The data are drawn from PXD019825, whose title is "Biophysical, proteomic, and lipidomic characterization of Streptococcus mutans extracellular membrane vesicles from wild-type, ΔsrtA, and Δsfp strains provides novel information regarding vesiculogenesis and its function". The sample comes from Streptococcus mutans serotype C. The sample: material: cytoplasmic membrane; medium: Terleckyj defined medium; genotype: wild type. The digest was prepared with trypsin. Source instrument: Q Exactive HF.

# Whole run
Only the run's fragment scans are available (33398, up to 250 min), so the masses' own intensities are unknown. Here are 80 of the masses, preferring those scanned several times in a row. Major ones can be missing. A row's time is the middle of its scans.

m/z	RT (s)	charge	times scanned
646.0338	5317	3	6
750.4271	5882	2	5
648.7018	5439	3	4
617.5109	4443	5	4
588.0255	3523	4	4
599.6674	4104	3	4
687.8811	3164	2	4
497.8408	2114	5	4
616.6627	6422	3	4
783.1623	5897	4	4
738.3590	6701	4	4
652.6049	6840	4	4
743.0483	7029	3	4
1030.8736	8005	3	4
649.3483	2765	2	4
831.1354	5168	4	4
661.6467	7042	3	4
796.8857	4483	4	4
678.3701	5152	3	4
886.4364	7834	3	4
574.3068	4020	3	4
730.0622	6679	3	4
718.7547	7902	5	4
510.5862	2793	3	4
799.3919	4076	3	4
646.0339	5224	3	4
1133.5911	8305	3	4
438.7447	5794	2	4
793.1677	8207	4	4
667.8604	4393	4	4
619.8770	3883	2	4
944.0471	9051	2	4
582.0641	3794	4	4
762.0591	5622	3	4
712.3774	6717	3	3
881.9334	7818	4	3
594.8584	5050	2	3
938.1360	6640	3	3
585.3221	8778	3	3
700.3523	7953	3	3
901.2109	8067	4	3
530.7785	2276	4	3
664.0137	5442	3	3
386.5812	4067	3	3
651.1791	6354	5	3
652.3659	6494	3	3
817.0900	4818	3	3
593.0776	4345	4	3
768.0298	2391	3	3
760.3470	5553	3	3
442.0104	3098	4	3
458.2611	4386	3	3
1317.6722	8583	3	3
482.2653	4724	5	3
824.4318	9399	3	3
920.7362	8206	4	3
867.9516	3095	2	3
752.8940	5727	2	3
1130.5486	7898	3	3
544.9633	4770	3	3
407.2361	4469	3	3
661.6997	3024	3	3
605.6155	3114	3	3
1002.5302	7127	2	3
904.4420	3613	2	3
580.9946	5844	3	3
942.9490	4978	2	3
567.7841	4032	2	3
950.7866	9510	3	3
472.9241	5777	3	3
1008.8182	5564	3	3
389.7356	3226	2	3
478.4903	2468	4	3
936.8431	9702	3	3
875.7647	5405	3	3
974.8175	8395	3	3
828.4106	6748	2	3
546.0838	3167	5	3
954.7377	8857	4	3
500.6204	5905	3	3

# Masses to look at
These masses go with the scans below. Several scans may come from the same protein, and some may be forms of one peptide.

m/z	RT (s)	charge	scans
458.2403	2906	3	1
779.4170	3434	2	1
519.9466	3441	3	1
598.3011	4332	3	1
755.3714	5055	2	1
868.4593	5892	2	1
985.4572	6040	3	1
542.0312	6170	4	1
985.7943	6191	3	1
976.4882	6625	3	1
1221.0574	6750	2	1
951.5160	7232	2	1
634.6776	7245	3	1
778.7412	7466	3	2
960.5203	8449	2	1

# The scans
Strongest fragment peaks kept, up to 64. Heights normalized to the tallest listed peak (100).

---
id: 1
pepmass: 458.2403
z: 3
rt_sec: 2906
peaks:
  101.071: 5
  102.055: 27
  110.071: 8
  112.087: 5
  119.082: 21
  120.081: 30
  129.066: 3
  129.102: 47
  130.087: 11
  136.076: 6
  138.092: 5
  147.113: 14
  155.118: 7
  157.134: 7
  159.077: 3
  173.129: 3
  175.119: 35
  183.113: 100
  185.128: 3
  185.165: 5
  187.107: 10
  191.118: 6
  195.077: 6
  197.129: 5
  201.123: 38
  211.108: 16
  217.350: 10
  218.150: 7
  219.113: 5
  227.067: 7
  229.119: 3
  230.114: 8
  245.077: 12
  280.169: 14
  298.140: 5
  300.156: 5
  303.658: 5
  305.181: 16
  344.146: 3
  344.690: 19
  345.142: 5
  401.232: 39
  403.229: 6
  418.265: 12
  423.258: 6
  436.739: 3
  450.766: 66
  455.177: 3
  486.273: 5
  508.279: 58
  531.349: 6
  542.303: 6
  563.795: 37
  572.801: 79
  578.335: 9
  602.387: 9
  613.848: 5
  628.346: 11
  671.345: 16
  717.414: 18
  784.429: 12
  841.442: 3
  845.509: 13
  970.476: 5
Peptide call: EVEDVIERVER
Confidence in the match: 99%
Other possibilities: n/a
Peak identities: y1+ = 175.119, y3+ = 403.229, y4++ = 280.169, y5++ = 344.690, y6++ = 401.232, y7++ = 450.766, y8++ = 508.279, y9++ = 572.801, b2+ = 229.119, b8+ = 970.476, y4-NH3+ = 542.303, y5-NH3+ = 671.345, y6-NH3+ = 784.429, y9-H2O++ = 563.795, b2-H2O+ = 211.108, b4-H2O+ = 455.177, a1+ = 102.055, a2+ = 201.123, ED-H2O internal = 227.067, ED internal = 245.077, VED internal = 344.146, imm(R-NH3) = 112.087

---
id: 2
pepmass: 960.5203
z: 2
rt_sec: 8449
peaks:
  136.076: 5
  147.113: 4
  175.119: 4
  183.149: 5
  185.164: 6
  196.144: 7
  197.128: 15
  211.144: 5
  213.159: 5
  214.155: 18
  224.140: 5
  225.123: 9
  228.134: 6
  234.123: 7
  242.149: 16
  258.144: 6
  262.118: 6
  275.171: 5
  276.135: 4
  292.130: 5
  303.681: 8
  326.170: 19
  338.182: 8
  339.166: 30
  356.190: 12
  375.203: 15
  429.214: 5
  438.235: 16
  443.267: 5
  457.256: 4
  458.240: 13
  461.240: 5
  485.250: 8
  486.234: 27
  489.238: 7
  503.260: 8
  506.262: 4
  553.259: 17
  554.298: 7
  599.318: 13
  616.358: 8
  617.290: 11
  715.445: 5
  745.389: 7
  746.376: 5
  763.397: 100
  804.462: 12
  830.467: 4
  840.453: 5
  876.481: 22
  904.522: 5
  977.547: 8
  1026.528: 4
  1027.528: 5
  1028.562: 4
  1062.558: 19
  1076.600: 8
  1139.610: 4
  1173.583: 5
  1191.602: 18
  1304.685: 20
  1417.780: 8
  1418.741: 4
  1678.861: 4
Peptide call: QLNFLLEWLPIDYQK
Confidence in the match: 99%
Other possibilities: n/a
Peak identities: y1+ = 147.113, y2+ = 275.171, y3+ = 438.235, y4+ = 553.259, y6+ = 763.397, y7+ = 876.481, y8+ = 1062.558, y9+ = 1191.602, y10+ = 1304.685, y11+ = 1417.780, b2+ = 242.149, b3+ = 356.190, b4+ = 503.260, y2-NH3+ = 258.144, y6-H2O+ = 745.389, y6-NH3+ = 746.376, y9-H2O+ = 1173.583, b2-H2O+ = 224.140, b2-NH3+ = 225.123, b3-H2O+ = 338.182, b3-NH3+ = 339.166, b4-H2O+ = 485.250, b4-NH3+ = 486.234, b5-NH3+ = 599.318, b7-H2O+ = 840.453, b8-NH3+ = 1027.528, a2+ = 214.155, LP-CO internal = 183.149, LP internal = 211.144, LN internal = 228.134, NF-CO internal = 234.123, NF internal = 262.118, YQ internal = 292.130, PID internal = 326.170, LNF internal = 375.203, LEW internal = 429.214, PIDYQ internal = 617.290, imm(Y) = 136.076

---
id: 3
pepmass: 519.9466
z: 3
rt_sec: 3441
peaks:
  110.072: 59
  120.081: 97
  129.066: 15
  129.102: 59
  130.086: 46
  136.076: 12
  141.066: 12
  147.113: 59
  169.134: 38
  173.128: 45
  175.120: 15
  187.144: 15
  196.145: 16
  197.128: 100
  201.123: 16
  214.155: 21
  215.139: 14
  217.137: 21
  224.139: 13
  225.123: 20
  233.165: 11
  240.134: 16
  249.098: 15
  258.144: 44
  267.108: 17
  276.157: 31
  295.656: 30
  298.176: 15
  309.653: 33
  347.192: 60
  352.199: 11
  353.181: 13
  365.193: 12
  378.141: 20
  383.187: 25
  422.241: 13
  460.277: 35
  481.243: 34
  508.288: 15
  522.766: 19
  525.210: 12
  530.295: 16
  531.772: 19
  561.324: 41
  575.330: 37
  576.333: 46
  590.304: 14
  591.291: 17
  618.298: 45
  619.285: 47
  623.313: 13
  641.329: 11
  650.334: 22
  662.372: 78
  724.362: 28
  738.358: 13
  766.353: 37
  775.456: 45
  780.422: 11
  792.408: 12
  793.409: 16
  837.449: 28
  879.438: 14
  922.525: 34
Peptide call: QLQEHFLTTLAEK
Confidence in the match: 99%
Other possibilities: n/a
Peak identities: y1+ = 147.113, y2+ = 276.157, y3+ = 347.192, y4+ = 460.277, y5+ = 561.324, y6+ = 662.372, y7+ = 775.456, y8+ = 922.525, y9++ = 530.295, y1-H2O+ = 129.102, y1-NH3+ = 130.086, y2-H2O+ = 258.144, y11-NH3++ = 650.334, b2-H2O+ = 224.139, b2-NH3+ = 225.123, b3-H2O+ = 352.199, b3-NH3+ = 353.181, b4-H2O+ = 481.243, b5-H2O+ = 618.298, b5-NH3+ = 619.285, b5-H2O++ = 309.653, b6-NH3+ = 766.353, b6-H2O++ = 383.187, b7-NH3+ = 879.438, a2+ = 214.155, LT-CO internal = 187.144, LT-H2O internal = 197.128, LT internal = 215.139, EH-H2O internal = 249.098, EH internal = 267.108, imm(H) = 110.072, imm(F) = 120.081

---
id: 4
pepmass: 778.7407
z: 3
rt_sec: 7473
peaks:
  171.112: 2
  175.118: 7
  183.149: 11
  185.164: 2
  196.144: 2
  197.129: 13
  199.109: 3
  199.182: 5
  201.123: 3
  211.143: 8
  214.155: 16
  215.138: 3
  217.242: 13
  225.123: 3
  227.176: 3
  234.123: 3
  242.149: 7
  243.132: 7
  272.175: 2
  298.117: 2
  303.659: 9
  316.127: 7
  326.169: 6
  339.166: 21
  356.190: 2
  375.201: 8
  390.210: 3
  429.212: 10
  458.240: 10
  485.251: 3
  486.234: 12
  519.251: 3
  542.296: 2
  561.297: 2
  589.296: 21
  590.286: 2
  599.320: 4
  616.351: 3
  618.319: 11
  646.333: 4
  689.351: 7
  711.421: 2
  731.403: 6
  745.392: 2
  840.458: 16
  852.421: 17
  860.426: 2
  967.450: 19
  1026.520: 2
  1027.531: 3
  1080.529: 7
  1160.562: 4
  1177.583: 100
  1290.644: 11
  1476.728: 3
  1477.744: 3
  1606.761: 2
Compared with scan 2, the neutral mass is about 414.17 Da heavier. Recurring here: that scan's b2+ and b3+. Moved by the same mass: scan 2's y1+ to 561.297 (y4+ here), y2+ to 689.351 (y5+ here), y3+ to 852.421 (y6+ here), y4+ to 967.450 (y7+ here), y6+ to 1177.583 (y9+ here).
Peptide call: QLNFLLEWLPIDYQKEER
Confidence in the match: 99%
Other possibilities: n/a
Peak identities: y1+ = 175.118, y4+ = 561.297, y5+ = 689.351, y6+ = 852.421, y7+ = 967.450, y8+ = 1080.529, y9+ = 1177.583, y9++ = 589.296, y11+ = 1476.728, b2+ = 242.149, b3+ = 356.190, b5+ = 616.351, y9-NH3+ = 1160.562, b2-NH3+ = 225.123, b3-NH3+ = 339.166, b4-H2O+ = 485.251, b4-NH3+ = 486.234, b5-NH3+ = 599.320, b6-H2O+ = 711.421, b7-H2O+ = 840.458, b8-NH3+ = 1027.531, a2+ = 214.155, LP-CO internal = 183.149, LL-CO internal = 199.182, LP internal = 211.143, LE-CO internal = 215.138, LL internal = 227.176, LE internal = 243.132, EW-H2O internal = 298.117, EW internal = 316.127, PID internal = 326.169, LNF internal = 375.201, LEW internal = 429.212, LLEW internal = 542.296, y11+ iso1 = 1477.744

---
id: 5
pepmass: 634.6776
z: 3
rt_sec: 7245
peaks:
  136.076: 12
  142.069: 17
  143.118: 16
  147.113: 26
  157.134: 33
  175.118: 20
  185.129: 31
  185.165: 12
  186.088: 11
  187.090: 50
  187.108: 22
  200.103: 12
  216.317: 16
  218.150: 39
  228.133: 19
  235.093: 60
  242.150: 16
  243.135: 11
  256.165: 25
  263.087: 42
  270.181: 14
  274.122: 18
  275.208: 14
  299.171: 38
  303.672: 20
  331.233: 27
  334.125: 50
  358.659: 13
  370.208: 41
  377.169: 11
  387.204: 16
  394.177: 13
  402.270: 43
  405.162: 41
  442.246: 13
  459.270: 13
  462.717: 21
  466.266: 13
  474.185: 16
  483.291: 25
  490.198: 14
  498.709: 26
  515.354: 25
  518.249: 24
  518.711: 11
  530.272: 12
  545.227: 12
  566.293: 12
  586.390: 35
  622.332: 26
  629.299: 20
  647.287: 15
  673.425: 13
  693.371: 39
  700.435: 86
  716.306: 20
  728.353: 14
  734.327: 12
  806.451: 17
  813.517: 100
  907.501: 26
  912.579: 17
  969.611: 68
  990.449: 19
Peptide call: MMAAIESAQGVLNALAIAK
Confidence in the match: 99%
Other possibilities: n/a
Peak identities: y1+ = 147.113, y2+ = 218.150, y3+ = 331.233, y4+ = 402.270, y5+ = 515.354, y6+ = 586.390, y7+ = 700.435, y8+ = 813.517, y9+ = 912.579, y10+ = 969.611, b2+ = 263.087, b3+ = 334.125, b4+ = 405.162, b5+ = 518.249, b6+ = 647.287, b7+ = 734.327, b7-H2O+ = 716.306, a2+ = 235.093, a4+ = 377.169, AI-CO internal = 157.134, AI internal = 185.129, QG internal = 186.088, AQ internal = 200.103, LN internal = 228.133, IE internal = 243.135, AAI internal = 256.165, GVL internal = 270.181, MAA internal = 274.122, LNA internal = 299.171, NALA internal = 370.208, MAAI internal = 387.204

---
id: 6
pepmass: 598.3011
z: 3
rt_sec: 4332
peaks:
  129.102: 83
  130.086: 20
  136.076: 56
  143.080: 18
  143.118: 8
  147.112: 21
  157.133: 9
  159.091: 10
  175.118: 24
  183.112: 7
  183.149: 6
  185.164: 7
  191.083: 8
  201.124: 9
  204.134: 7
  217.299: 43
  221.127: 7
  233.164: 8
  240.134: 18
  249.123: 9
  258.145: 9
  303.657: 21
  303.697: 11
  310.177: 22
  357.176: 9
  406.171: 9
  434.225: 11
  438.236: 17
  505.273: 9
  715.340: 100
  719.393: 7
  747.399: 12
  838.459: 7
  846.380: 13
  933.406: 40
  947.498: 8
Peptide call: EKTFIAGLSMGGYGAYK
Confidence in the match: 99%
Other possibilities: n/a
Peak identities: y1+ = 147.112, y2+ = 310.177, y4+ = 438.236, y7+ = 715.340, y8+ = 846.380, y9+ = 933.406, b2+ = 258.145, b7+ = 747.399, y1-H2O+ = 129.102, y1-NH3+ = 130.086, b2-H2O+ = 240.134, LS-H2O internal = 183.112, LS internal = 201.124, TF-CO internal = 221.127, TF internal = 249.123, imm(Y) = 136.076

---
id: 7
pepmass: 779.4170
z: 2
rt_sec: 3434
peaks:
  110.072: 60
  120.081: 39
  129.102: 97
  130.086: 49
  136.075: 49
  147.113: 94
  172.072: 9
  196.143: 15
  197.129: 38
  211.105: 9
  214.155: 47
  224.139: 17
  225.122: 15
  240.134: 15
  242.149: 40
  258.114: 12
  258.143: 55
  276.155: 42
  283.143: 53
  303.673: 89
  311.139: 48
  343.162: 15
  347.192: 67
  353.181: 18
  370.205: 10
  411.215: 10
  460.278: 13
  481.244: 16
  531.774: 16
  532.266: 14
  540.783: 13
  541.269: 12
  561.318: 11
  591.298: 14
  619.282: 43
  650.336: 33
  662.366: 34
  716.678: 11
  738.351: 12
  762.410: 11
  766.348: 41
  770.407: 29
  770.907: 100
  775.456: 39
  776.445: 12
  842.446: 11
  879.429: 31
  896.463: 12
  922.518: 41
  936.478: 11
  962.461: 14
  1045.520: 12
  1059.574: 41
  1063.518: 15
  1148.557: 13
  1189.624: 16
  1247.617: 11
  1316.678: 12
Same neutral mass as scan 3, at another charge and at about the same time. Recurring here: scan 3's y1+, y2+, y3+, y4+, y5+, y6+, y7+ and y8+.
Peptide call: QLQEHFLTTLAEK
Confidence in the match: 99%
Other possibilities: n/a
Peak identities: y1+ = 147.113, y2+ = 276.155, y3+ = 347.192, y4+ = 460.278, y5+ = 561.318, y6+ = 662.366, y7+ = 775.456, y8+ = 922.518, y9+ = 1059.574, y11+ = 1316.678, b2+ = 242.149, b3+ = 370.205, b7+ = 896.463, y1-H2O+ = 129.102, y1-NH3+ = 130.086, y2-H2O+ = 258.143, y11-NH3++ = 650.336, b2-H2O+ = 224.139, b2-NH3+ = 225.122, b3-NH3+ = 353.181, b4-H2O+ = 481.244, b5-NH3+ = 619.282, b6-NH3+ = 766.348, b7-NH3+ = 879.429, b9-H2O++ = 540.783, b9-NH3++ = 541.269, a2+ = 214.155, p-H2O++ = 770.407, p-NH3++ = 770.907, imm(H) = 110.072, imm(F) = 120.081

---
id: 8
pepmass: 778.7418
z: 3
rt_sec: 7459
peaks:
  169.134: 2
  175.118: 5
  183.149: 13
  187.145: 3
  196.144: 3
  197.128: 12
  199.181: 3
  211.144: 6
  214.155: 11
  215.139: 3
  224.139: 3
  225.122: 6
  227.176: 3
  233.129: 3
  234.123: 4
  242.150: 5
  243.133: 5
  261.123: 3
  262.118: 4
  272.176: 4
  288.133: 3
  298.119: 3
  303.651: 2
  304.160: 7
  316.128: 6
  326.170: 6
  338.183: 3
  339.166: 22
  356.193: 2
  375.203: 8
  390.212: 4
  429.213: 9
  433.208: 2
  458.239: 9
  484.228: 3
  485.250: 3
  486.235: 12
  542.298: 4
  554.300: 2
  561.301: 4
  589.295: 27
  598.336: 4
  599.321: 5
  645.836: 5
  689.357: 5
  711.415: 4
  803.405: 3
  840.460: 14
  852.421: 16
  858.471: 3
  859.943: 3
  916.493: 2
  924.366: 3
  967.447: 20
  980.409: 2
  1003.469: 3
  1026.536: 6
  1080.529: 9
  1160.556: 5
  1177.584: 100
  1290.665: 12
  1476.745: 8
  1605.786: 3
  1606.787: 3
Same precursor as scan 4 and at about the same time. Shared peaks include scan 4's y4+, y5+, y6+, y7+, y8+, y9+, y9++ and y11+.
Peptide call: QLNFLLEWLPIDYQKEER
Confidence in the match: 99%
Other possibilities: n/a
Peak identities: y1+ = 175.118, y2+ = 304.160, y3+ = 433.208, y4+ = 561.301, y5+ = 689.357, y6+ = 852.421, y7+ = 967.447, y7++ = 484.228, y8+ = 1080.529, y9+ = 1177.584, y9++ = 589.295, y10+ = 1290.665, y10++ = 645.836, y11+ = 1476.745, y12+ = 1605.786, y12++ = 803.405, y13++ = 859.943, y14++ = 916.493, b2+ = 242.150, b3+ = 356.193, b7+ = 858.471, y9-NH3+ = 1160.556, b2-H2O+ = 224.139, b2-NH3+ = 225.122, b3-H2O+ = 338.183, b3-NH3+ = 339.166, b4-H2O+ = 485.250, b4-NH3+ = 486.235, b5-H2O+ = 598.336, b5-NH3+ = 599.321, b6-H2O+ = 711.415, b7-H2O+ = 840.460, b8-H2O+ = 1026.536, a2+ = 214.155, LP-CO internal = 183.149, LL-CO internal = 199.181, LP internal = 211.144, LE-CO internal = 215.139, LL internal = 227.176, NF-CO internal = 234.123, LE internal = 243.133, NF internal = 262.118, EW-CO internal = 288.133, EW-H2O internal = 298.119, EW internal = 316.128, PID internal = 326.170, LNF internal = 375.203, LEW internal = 429.213, LLEW internal = 542.298, y12+ iso1 = 1606.787

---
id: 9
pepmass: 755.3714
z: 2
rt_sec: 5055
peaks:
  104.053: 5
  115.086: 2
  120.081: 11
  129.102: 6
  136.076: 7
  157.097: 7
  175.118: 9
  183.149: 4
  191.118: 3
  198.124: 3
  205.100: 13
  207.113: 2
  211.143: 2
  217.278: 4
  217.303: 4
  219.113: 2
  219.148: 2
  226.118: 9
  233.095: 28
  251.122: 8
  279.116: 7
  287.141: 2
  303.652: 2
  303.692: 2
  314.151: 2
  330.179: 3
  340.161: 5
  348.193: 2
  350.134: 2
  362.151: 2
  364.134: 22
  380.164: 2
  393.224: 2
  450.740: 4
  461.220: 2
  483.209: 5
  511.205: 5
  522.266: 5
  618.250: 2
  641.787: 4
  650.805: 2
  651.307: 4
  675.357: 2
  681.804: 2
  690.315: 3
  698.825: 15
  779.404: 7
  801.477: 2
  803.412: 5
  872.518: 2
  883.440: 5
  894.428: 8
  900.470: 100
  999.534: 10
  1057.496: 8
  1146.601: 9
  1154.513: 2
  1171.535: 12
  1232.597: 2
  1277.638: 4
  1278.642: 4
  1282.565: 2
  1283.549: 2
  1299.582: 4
Peptide call: TMMFVPGANAAMLR
Confidence in the match: 99%
Other possibilities: n/a
Peak identities: y1+ = 175.118, y6+ = 675.357, y8+ = 803.412, y9+ = 900.470, y9++ = 450.740, y10+ = 999.534, y11+ = 1146.601, y12+ = 1277.638, b2+ = 233.095, b3+ = 364.134, b4+ = 511.205, y9-NH3+ = 883.440, a2+ = 205.100, a4+ = 483.209, PGA internal = 226.118, MF-CO internal = 251.122, MF internal = 279.116, PGAN internal = 340.161, imm(M) = 104.053, imm(F) = 120.081, y12+ iso1 = 1278.642

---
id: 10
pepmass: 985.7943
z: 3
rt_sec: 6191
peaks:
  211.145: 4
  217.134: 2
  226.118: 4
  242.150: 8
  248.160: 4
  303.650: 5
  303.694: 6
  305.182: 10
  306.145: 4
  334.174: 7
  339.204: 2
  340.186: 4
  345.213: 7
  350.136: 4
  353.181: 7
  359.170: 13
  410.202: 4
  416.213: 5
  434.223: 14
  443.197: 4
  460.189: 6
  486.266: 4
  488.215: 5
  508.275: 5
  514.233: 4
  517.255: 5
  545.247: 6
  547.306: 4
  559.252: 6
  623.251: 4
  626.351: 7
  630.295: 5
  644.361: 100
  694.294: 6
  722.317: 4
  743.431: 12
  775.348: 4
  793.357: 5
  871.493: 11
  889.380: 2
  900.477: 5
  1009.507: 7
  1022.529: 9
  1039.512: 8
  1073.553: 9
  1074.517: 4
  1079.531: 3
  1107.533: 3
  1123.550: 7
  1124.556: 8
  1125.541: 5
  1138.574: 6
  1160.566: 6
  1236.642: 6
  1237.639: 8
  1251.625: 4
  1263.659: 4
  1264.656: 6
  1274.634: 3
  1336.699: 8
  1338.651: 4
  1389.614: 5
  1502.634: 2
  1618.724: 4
Peptide call: VGMEAAYAPFNWTQDNSSN[Deamidated]GAVPIEGTK
Confidence in the match: 85%
Other possibilities: other (prob. 15%)
Peak identities: y2+ = 248.160, y3+ = 305.182, y4+ = 434.223, y5+ = 547.306, y6+ = 644.361, y7+ = 743.431, y9+ = 871.493, y11+ = 1073.553, y12+ = 1160.566, y13+ = 1274.634, y16+ = 1618.724, b5+ = 488.215, b6+ = 559.252, b7+ = 722.317, b8+ = 793.357, y4-H2O+ = 416.213, y6-H2O+ = 626.351, b8-H2O+ = 775.348, PI internal = 211.145, AAY internal = 306.145, PIE internal = 340.186, PFN internal = 359.170, PFNW internal = 545.247

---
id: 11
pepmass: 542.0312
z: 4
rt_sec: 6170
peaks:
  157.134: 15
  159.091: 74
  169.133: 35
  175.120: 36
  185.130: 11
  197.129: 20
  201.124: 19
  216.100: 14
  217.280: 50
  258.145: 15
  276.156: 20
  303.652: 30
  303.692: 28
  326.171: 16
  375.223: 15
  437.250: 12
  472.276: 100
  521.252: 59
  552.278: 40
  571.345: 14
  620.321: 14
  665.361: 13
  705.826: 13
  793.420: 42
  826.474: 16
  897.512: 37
Peptide call: ASDRLIGIALGAEDYVTNMR
Confidence in the match: 90%
Other possibilities: n/a
Peak identities: y1+ = 175.120, y4+ = 521.252, y5+ = 620.321, b8+ = 826.474, b9+ = 897.512

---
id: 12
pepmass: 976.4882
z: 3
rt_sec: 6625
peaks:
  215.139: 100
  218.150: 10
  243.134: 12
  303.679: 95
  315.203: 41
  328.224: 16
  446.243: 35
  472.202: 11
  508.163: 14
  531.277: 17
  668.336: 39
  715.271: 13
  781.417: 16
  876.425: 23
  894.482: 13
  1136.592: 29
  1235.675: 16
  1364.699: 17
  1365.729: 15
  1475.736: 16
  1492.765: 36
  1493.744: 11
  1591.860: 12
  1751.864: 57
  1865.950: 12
Peptide call: TILENDYDVIC[Carbamidomethyl]VQEVNQLLHSEPAK
Confidence in the match: 99%
Other possibilities: n/a
Peak identities: y2+ = 218.150, y3+ = 315.203, y5+ = 531.277, y6+ = 668.336, y7+ = 781.417, y10+ = 1136.592, y11+ = 1235.675, y12+ = 1364.699, y13+ = 1492.765, y14+ = 1591.860, y15+ = 1751.864, y15++ = 876.425, b2+ = 215.139, b3+ = 328.224, y13-NH3+ = 1475.736, LE internal = 243.134, LEND internal = 472.202

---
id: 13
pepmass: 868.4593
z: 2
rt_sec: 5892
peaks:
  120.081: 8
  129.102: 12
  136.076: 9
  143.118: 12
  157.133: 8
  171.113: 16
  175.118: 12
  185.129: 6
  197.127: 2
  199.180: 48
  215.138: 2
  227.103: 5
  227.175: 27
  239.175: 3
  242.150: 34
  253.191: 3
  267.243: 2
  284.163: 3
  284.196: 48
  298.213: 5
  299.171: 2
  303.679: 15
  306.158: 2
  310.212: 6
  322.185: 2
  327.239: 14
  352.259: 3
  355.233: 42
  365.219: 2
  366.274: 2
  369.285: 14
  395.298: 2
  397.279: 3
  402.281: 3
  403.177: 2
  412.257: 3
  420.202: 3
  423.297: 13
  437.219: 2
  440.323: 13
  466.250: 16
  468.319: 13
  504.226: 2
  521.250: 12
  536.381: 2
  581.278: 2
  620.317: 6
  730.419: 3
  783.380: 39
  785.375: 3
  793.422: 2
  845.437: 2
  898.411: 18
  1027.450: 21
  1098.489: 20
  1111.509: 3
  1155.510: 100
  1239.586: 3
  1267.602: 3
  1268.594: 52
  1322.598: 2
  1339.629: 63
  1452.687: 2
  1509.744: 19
Relative to scan 11, this peptide measures about 429.19 Da lighter. Recurring here: that scan's y1+, y4+ and y5+. Moved by the same mass: that scan's b8+ to 397.279 (b4+ here), b9+ to 468.319 (b5+ here).
Peptide call: LIGIALGAEDYVTNMR
Confidence in the match: 99%
Other possibilities: n/a
Peak identities: y1+ = 175.118, y2+ = 306.158, y3+ = 420.202, y4+ = 521.250, y5+ = 620.317, y6+ = 783.380, y7+ = 898.411, y8+ = 1027.450, y9+ = 1098.489, y10+ = 1155.510, y11+ = 1268.594, y12+ = 1339.629, y14+ = 1509.744, b2+ = 227.175, b3+ = 284.196, b4+ = 397.279, b5+ = 468.319, y3-NH3+ = 403.177, y4-NH3+ = 504.226, y12-NH3+ = 1322.598, a2+ = 199.180, a4+ = 369.285, a5+ = 440.323, IG-CO internal = 143.118, IA-CO internal = 157.133, IG internal = 171.113, IA internal = 185.129, GIA internal = 242.150, IAL internal = 298.213, IGIA internal = 355.233, imm(Y) = 136.076

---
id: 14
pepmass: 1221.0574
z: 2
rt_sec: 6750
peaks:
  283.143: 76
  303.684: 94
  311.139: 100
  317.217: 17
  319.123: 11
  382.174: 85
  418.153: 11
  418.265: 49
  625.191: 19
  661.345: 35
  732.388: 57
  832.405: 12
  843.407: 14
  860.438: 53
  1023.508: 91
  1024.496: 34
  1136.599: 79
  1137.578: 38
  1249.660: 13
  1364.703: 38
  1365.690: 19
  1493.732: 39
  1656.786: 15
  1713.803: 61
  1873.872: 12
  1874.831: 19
Peptide call: FYAWC[Carbamidomethyl]GYEDILYQANETAVK
Confidence in the match: 99%
Other possibilities: n/a
Peak identities: y3+ = 317.217, y4+ = 418.265, y6+ = 661.345, y7+ = 732.388, y8+ = 860.438, y9+ = 1023.508, y10+ = 1136.599, y11+ = 1249.660, y12+ = 1364.703, y13+ = 1493.732, y14+ = 1656.786, y15+ = 1713.803, y16+ = 1873.872, b2+ = 311.139, b3+ = 382.174, y8-NH3+ = 843.407, a2+ = 283.143, AWC[Carbamidomethyl] internal = 418.153

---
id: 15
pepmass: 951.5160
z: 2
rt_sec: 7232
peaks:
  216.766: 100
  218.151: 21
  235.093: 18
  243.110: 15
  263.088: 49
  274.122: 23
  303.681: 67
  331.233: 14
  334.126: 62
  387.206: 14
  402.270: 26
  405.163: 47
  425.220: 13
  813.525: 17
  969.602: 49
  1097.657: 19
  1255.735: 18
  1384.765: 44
Same neutral mass as scan 5, at another charge and at about the same time. Recurring here: that scan's b2+, b3+, b4+, y2+, y3+, y4+, y8+ and y10+.
Peptide call: MMAAIESAQGVLNALAIAK
Confidence in the match: 99%
Other possibilities: n/a
Peak identities: y2+ = 218.151, y3+ = 331.233, y4+ = 402.270, y8+ = 813.525, y10+ = 969.602, y11+ = 1097.657, y13+ = 1255.735, y14+ = 1384.765, b2+ = 263.088, b3+ = 334.126, b4+ = 405.163, a2+ = 235.093, MAA internal = 274.122, MAAI internal = 387.206

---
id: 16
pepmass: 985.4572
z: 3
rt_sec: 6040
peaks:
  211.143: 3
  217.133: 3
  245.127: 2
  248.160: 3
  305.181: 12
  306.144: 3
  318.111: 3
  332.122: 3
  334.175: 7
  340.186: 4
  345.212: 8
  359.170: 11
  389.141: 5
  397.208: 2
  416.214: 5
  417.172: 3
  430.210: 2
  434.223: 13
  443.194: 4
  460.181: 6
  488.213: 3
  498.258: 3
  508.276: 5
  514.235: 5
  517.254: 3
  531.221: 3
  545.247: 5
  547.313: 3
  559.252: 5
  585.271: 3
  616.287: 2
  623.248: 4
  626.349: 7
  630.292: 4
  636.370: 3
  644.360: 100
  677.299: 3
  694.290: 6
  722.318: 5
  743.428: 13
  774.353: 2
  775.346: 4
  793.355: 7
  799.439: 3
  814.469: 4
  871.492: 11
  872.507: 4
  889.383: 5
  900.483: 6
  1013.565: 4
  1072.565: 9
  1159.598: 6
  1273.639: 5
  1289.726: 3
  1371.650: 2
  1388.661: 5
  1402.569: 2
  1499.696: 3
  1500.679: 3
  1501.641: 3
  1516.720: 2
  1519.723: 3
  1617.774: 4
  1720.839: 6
Compared with scan 10, this peptide measures about 1.01 Da lighter. The peaks in common include that scan's b8+, y2+, y3+, y4+, y5+, y6+, y7+ and y9+. Shifted by that mass: scan 10's y11+ to 1072.565, y13+ to 1273.639.
Peptide call: VGMEAAYAPFNWTQDNSSNGAVPIEGTK
Confidence in the match: 99%
Other possibilities: n/a
Peak identities: y2+ = 248.160, y3+ = 305.181, y4+ = 434.223, y5+ = 547.313, y6+ = 644.360, y7+ = 743.428, y8+ = 814.469, y9+ = 871.492, y11+ = 1072.565, y12+ = 1159.598, y13+ = 1273.639, y14+ = 1388.661, y15+ = 1516.720, y16+ = 1617.774, b4+ = 417.172, b5+ = 488.213, b6+ = 559.252, b7+ = 722.318, b8+ = 793.355, y4-H2O+ = 416.214, y6-H2O+ = 626.349, y14-NH3+ = 1371.650, y15-NH3+ = 1499.696, b8-H2O+ = 775.346, PI internal = 211.143, PF-CO internal = 217.133, PF internal = 245.127, AAY internal = 306.144, GME internal = 318.111, PIE internal = 340.186, PFN internal = 359.170, PIEG internal = 397.208, APFN internal = 430.210, PIEGT internal = 498.258, WTQD internal = 531.221, PFNW internal = 545.247, PFNWTQ internal = 774.353
Apparently also in the isolation window: LGYVSLEFAQQSNDDYLLTYKYPTK (3+, m/z 986.16): b3+ = 334.175, y3+ = 345.212, y4+ = 508.276, y5+ = 636.370, y6+ = 799.439, y7+ = 900.483, y8+ = 1013.565, y14+ = 1720.839

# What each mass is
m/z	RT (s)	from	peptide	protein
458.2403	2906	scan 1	EVEDVIERVER	citE
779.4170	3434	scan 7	QLQEHFLTTLAEK	Esterase family protein (A0AAX1K348)
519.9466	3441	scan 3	QLQEHFLTTLAEK	Esterase family protein (A0AAX1K348)
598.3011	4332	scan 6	EKTFIAGLSMGGYGAYK	Esterase family protein (A0AAX1K348)
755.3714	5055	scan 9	TMMFVPGANAAMLR	citE
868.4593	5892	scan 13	LIGIALGAEDYVTNMR	citE
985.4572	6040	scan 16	VGMEAAYAPFNWTQDNSSNGAVPIEGTK	ABC transporter substrate-binding protein/permease (A0AAX1K1S9)
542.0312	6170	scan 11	ASDRLIGIALGAEDYVTNMR	citE
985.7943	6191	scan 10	VGMEAAYAPFNWTQDNSSN[Deamidated]GAVPIEGTK	ABC transporter substrate-binding protein/permease (A0AAX1K1S9)
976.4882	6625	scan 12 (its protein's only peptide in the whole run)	TILENDYDVIC[Carbamidomethyl]VQEVNQLLHSEPAK	Endonuclease/exonuclease/phosphatase family protein (A0AAX1K1B4) (rests on one peptide)
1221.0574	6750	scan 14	FYAWC[Carbamidomethyl]GYEDILYQANETAVK	Esterase family protein (A0AAX1K348)
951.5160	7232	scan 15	MMAAIESAQGVLNALAIAK	citE
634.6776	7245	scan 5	MMAAIESAQGVLNALAIAK	citE
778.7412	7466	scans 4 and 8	QLNFLLEWLPIDYQKEER	Esterase family protein (A0AAX1K348)
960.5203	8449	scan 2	QLNFLLEWLPIDYQK	Esterase family protein (A0AAX1K348)

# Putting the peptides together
- Scans 1, 5, 9, 11, 13 and 15: 5 peptides of Citrate lyase subunit beta (citE, A0AAX1K3W3). These scans cover residues 7-20, 103-113 and 124-162 of its 300 residues.
- Scans 2, 3, 4, 6, 7, 8 and 14: 5 peptides of Esterase family protein (IGS65_001445, A0AAX1K348). These scans cover residues 115-131, 180-192, 199-218 and 244-261 of its 263 residues.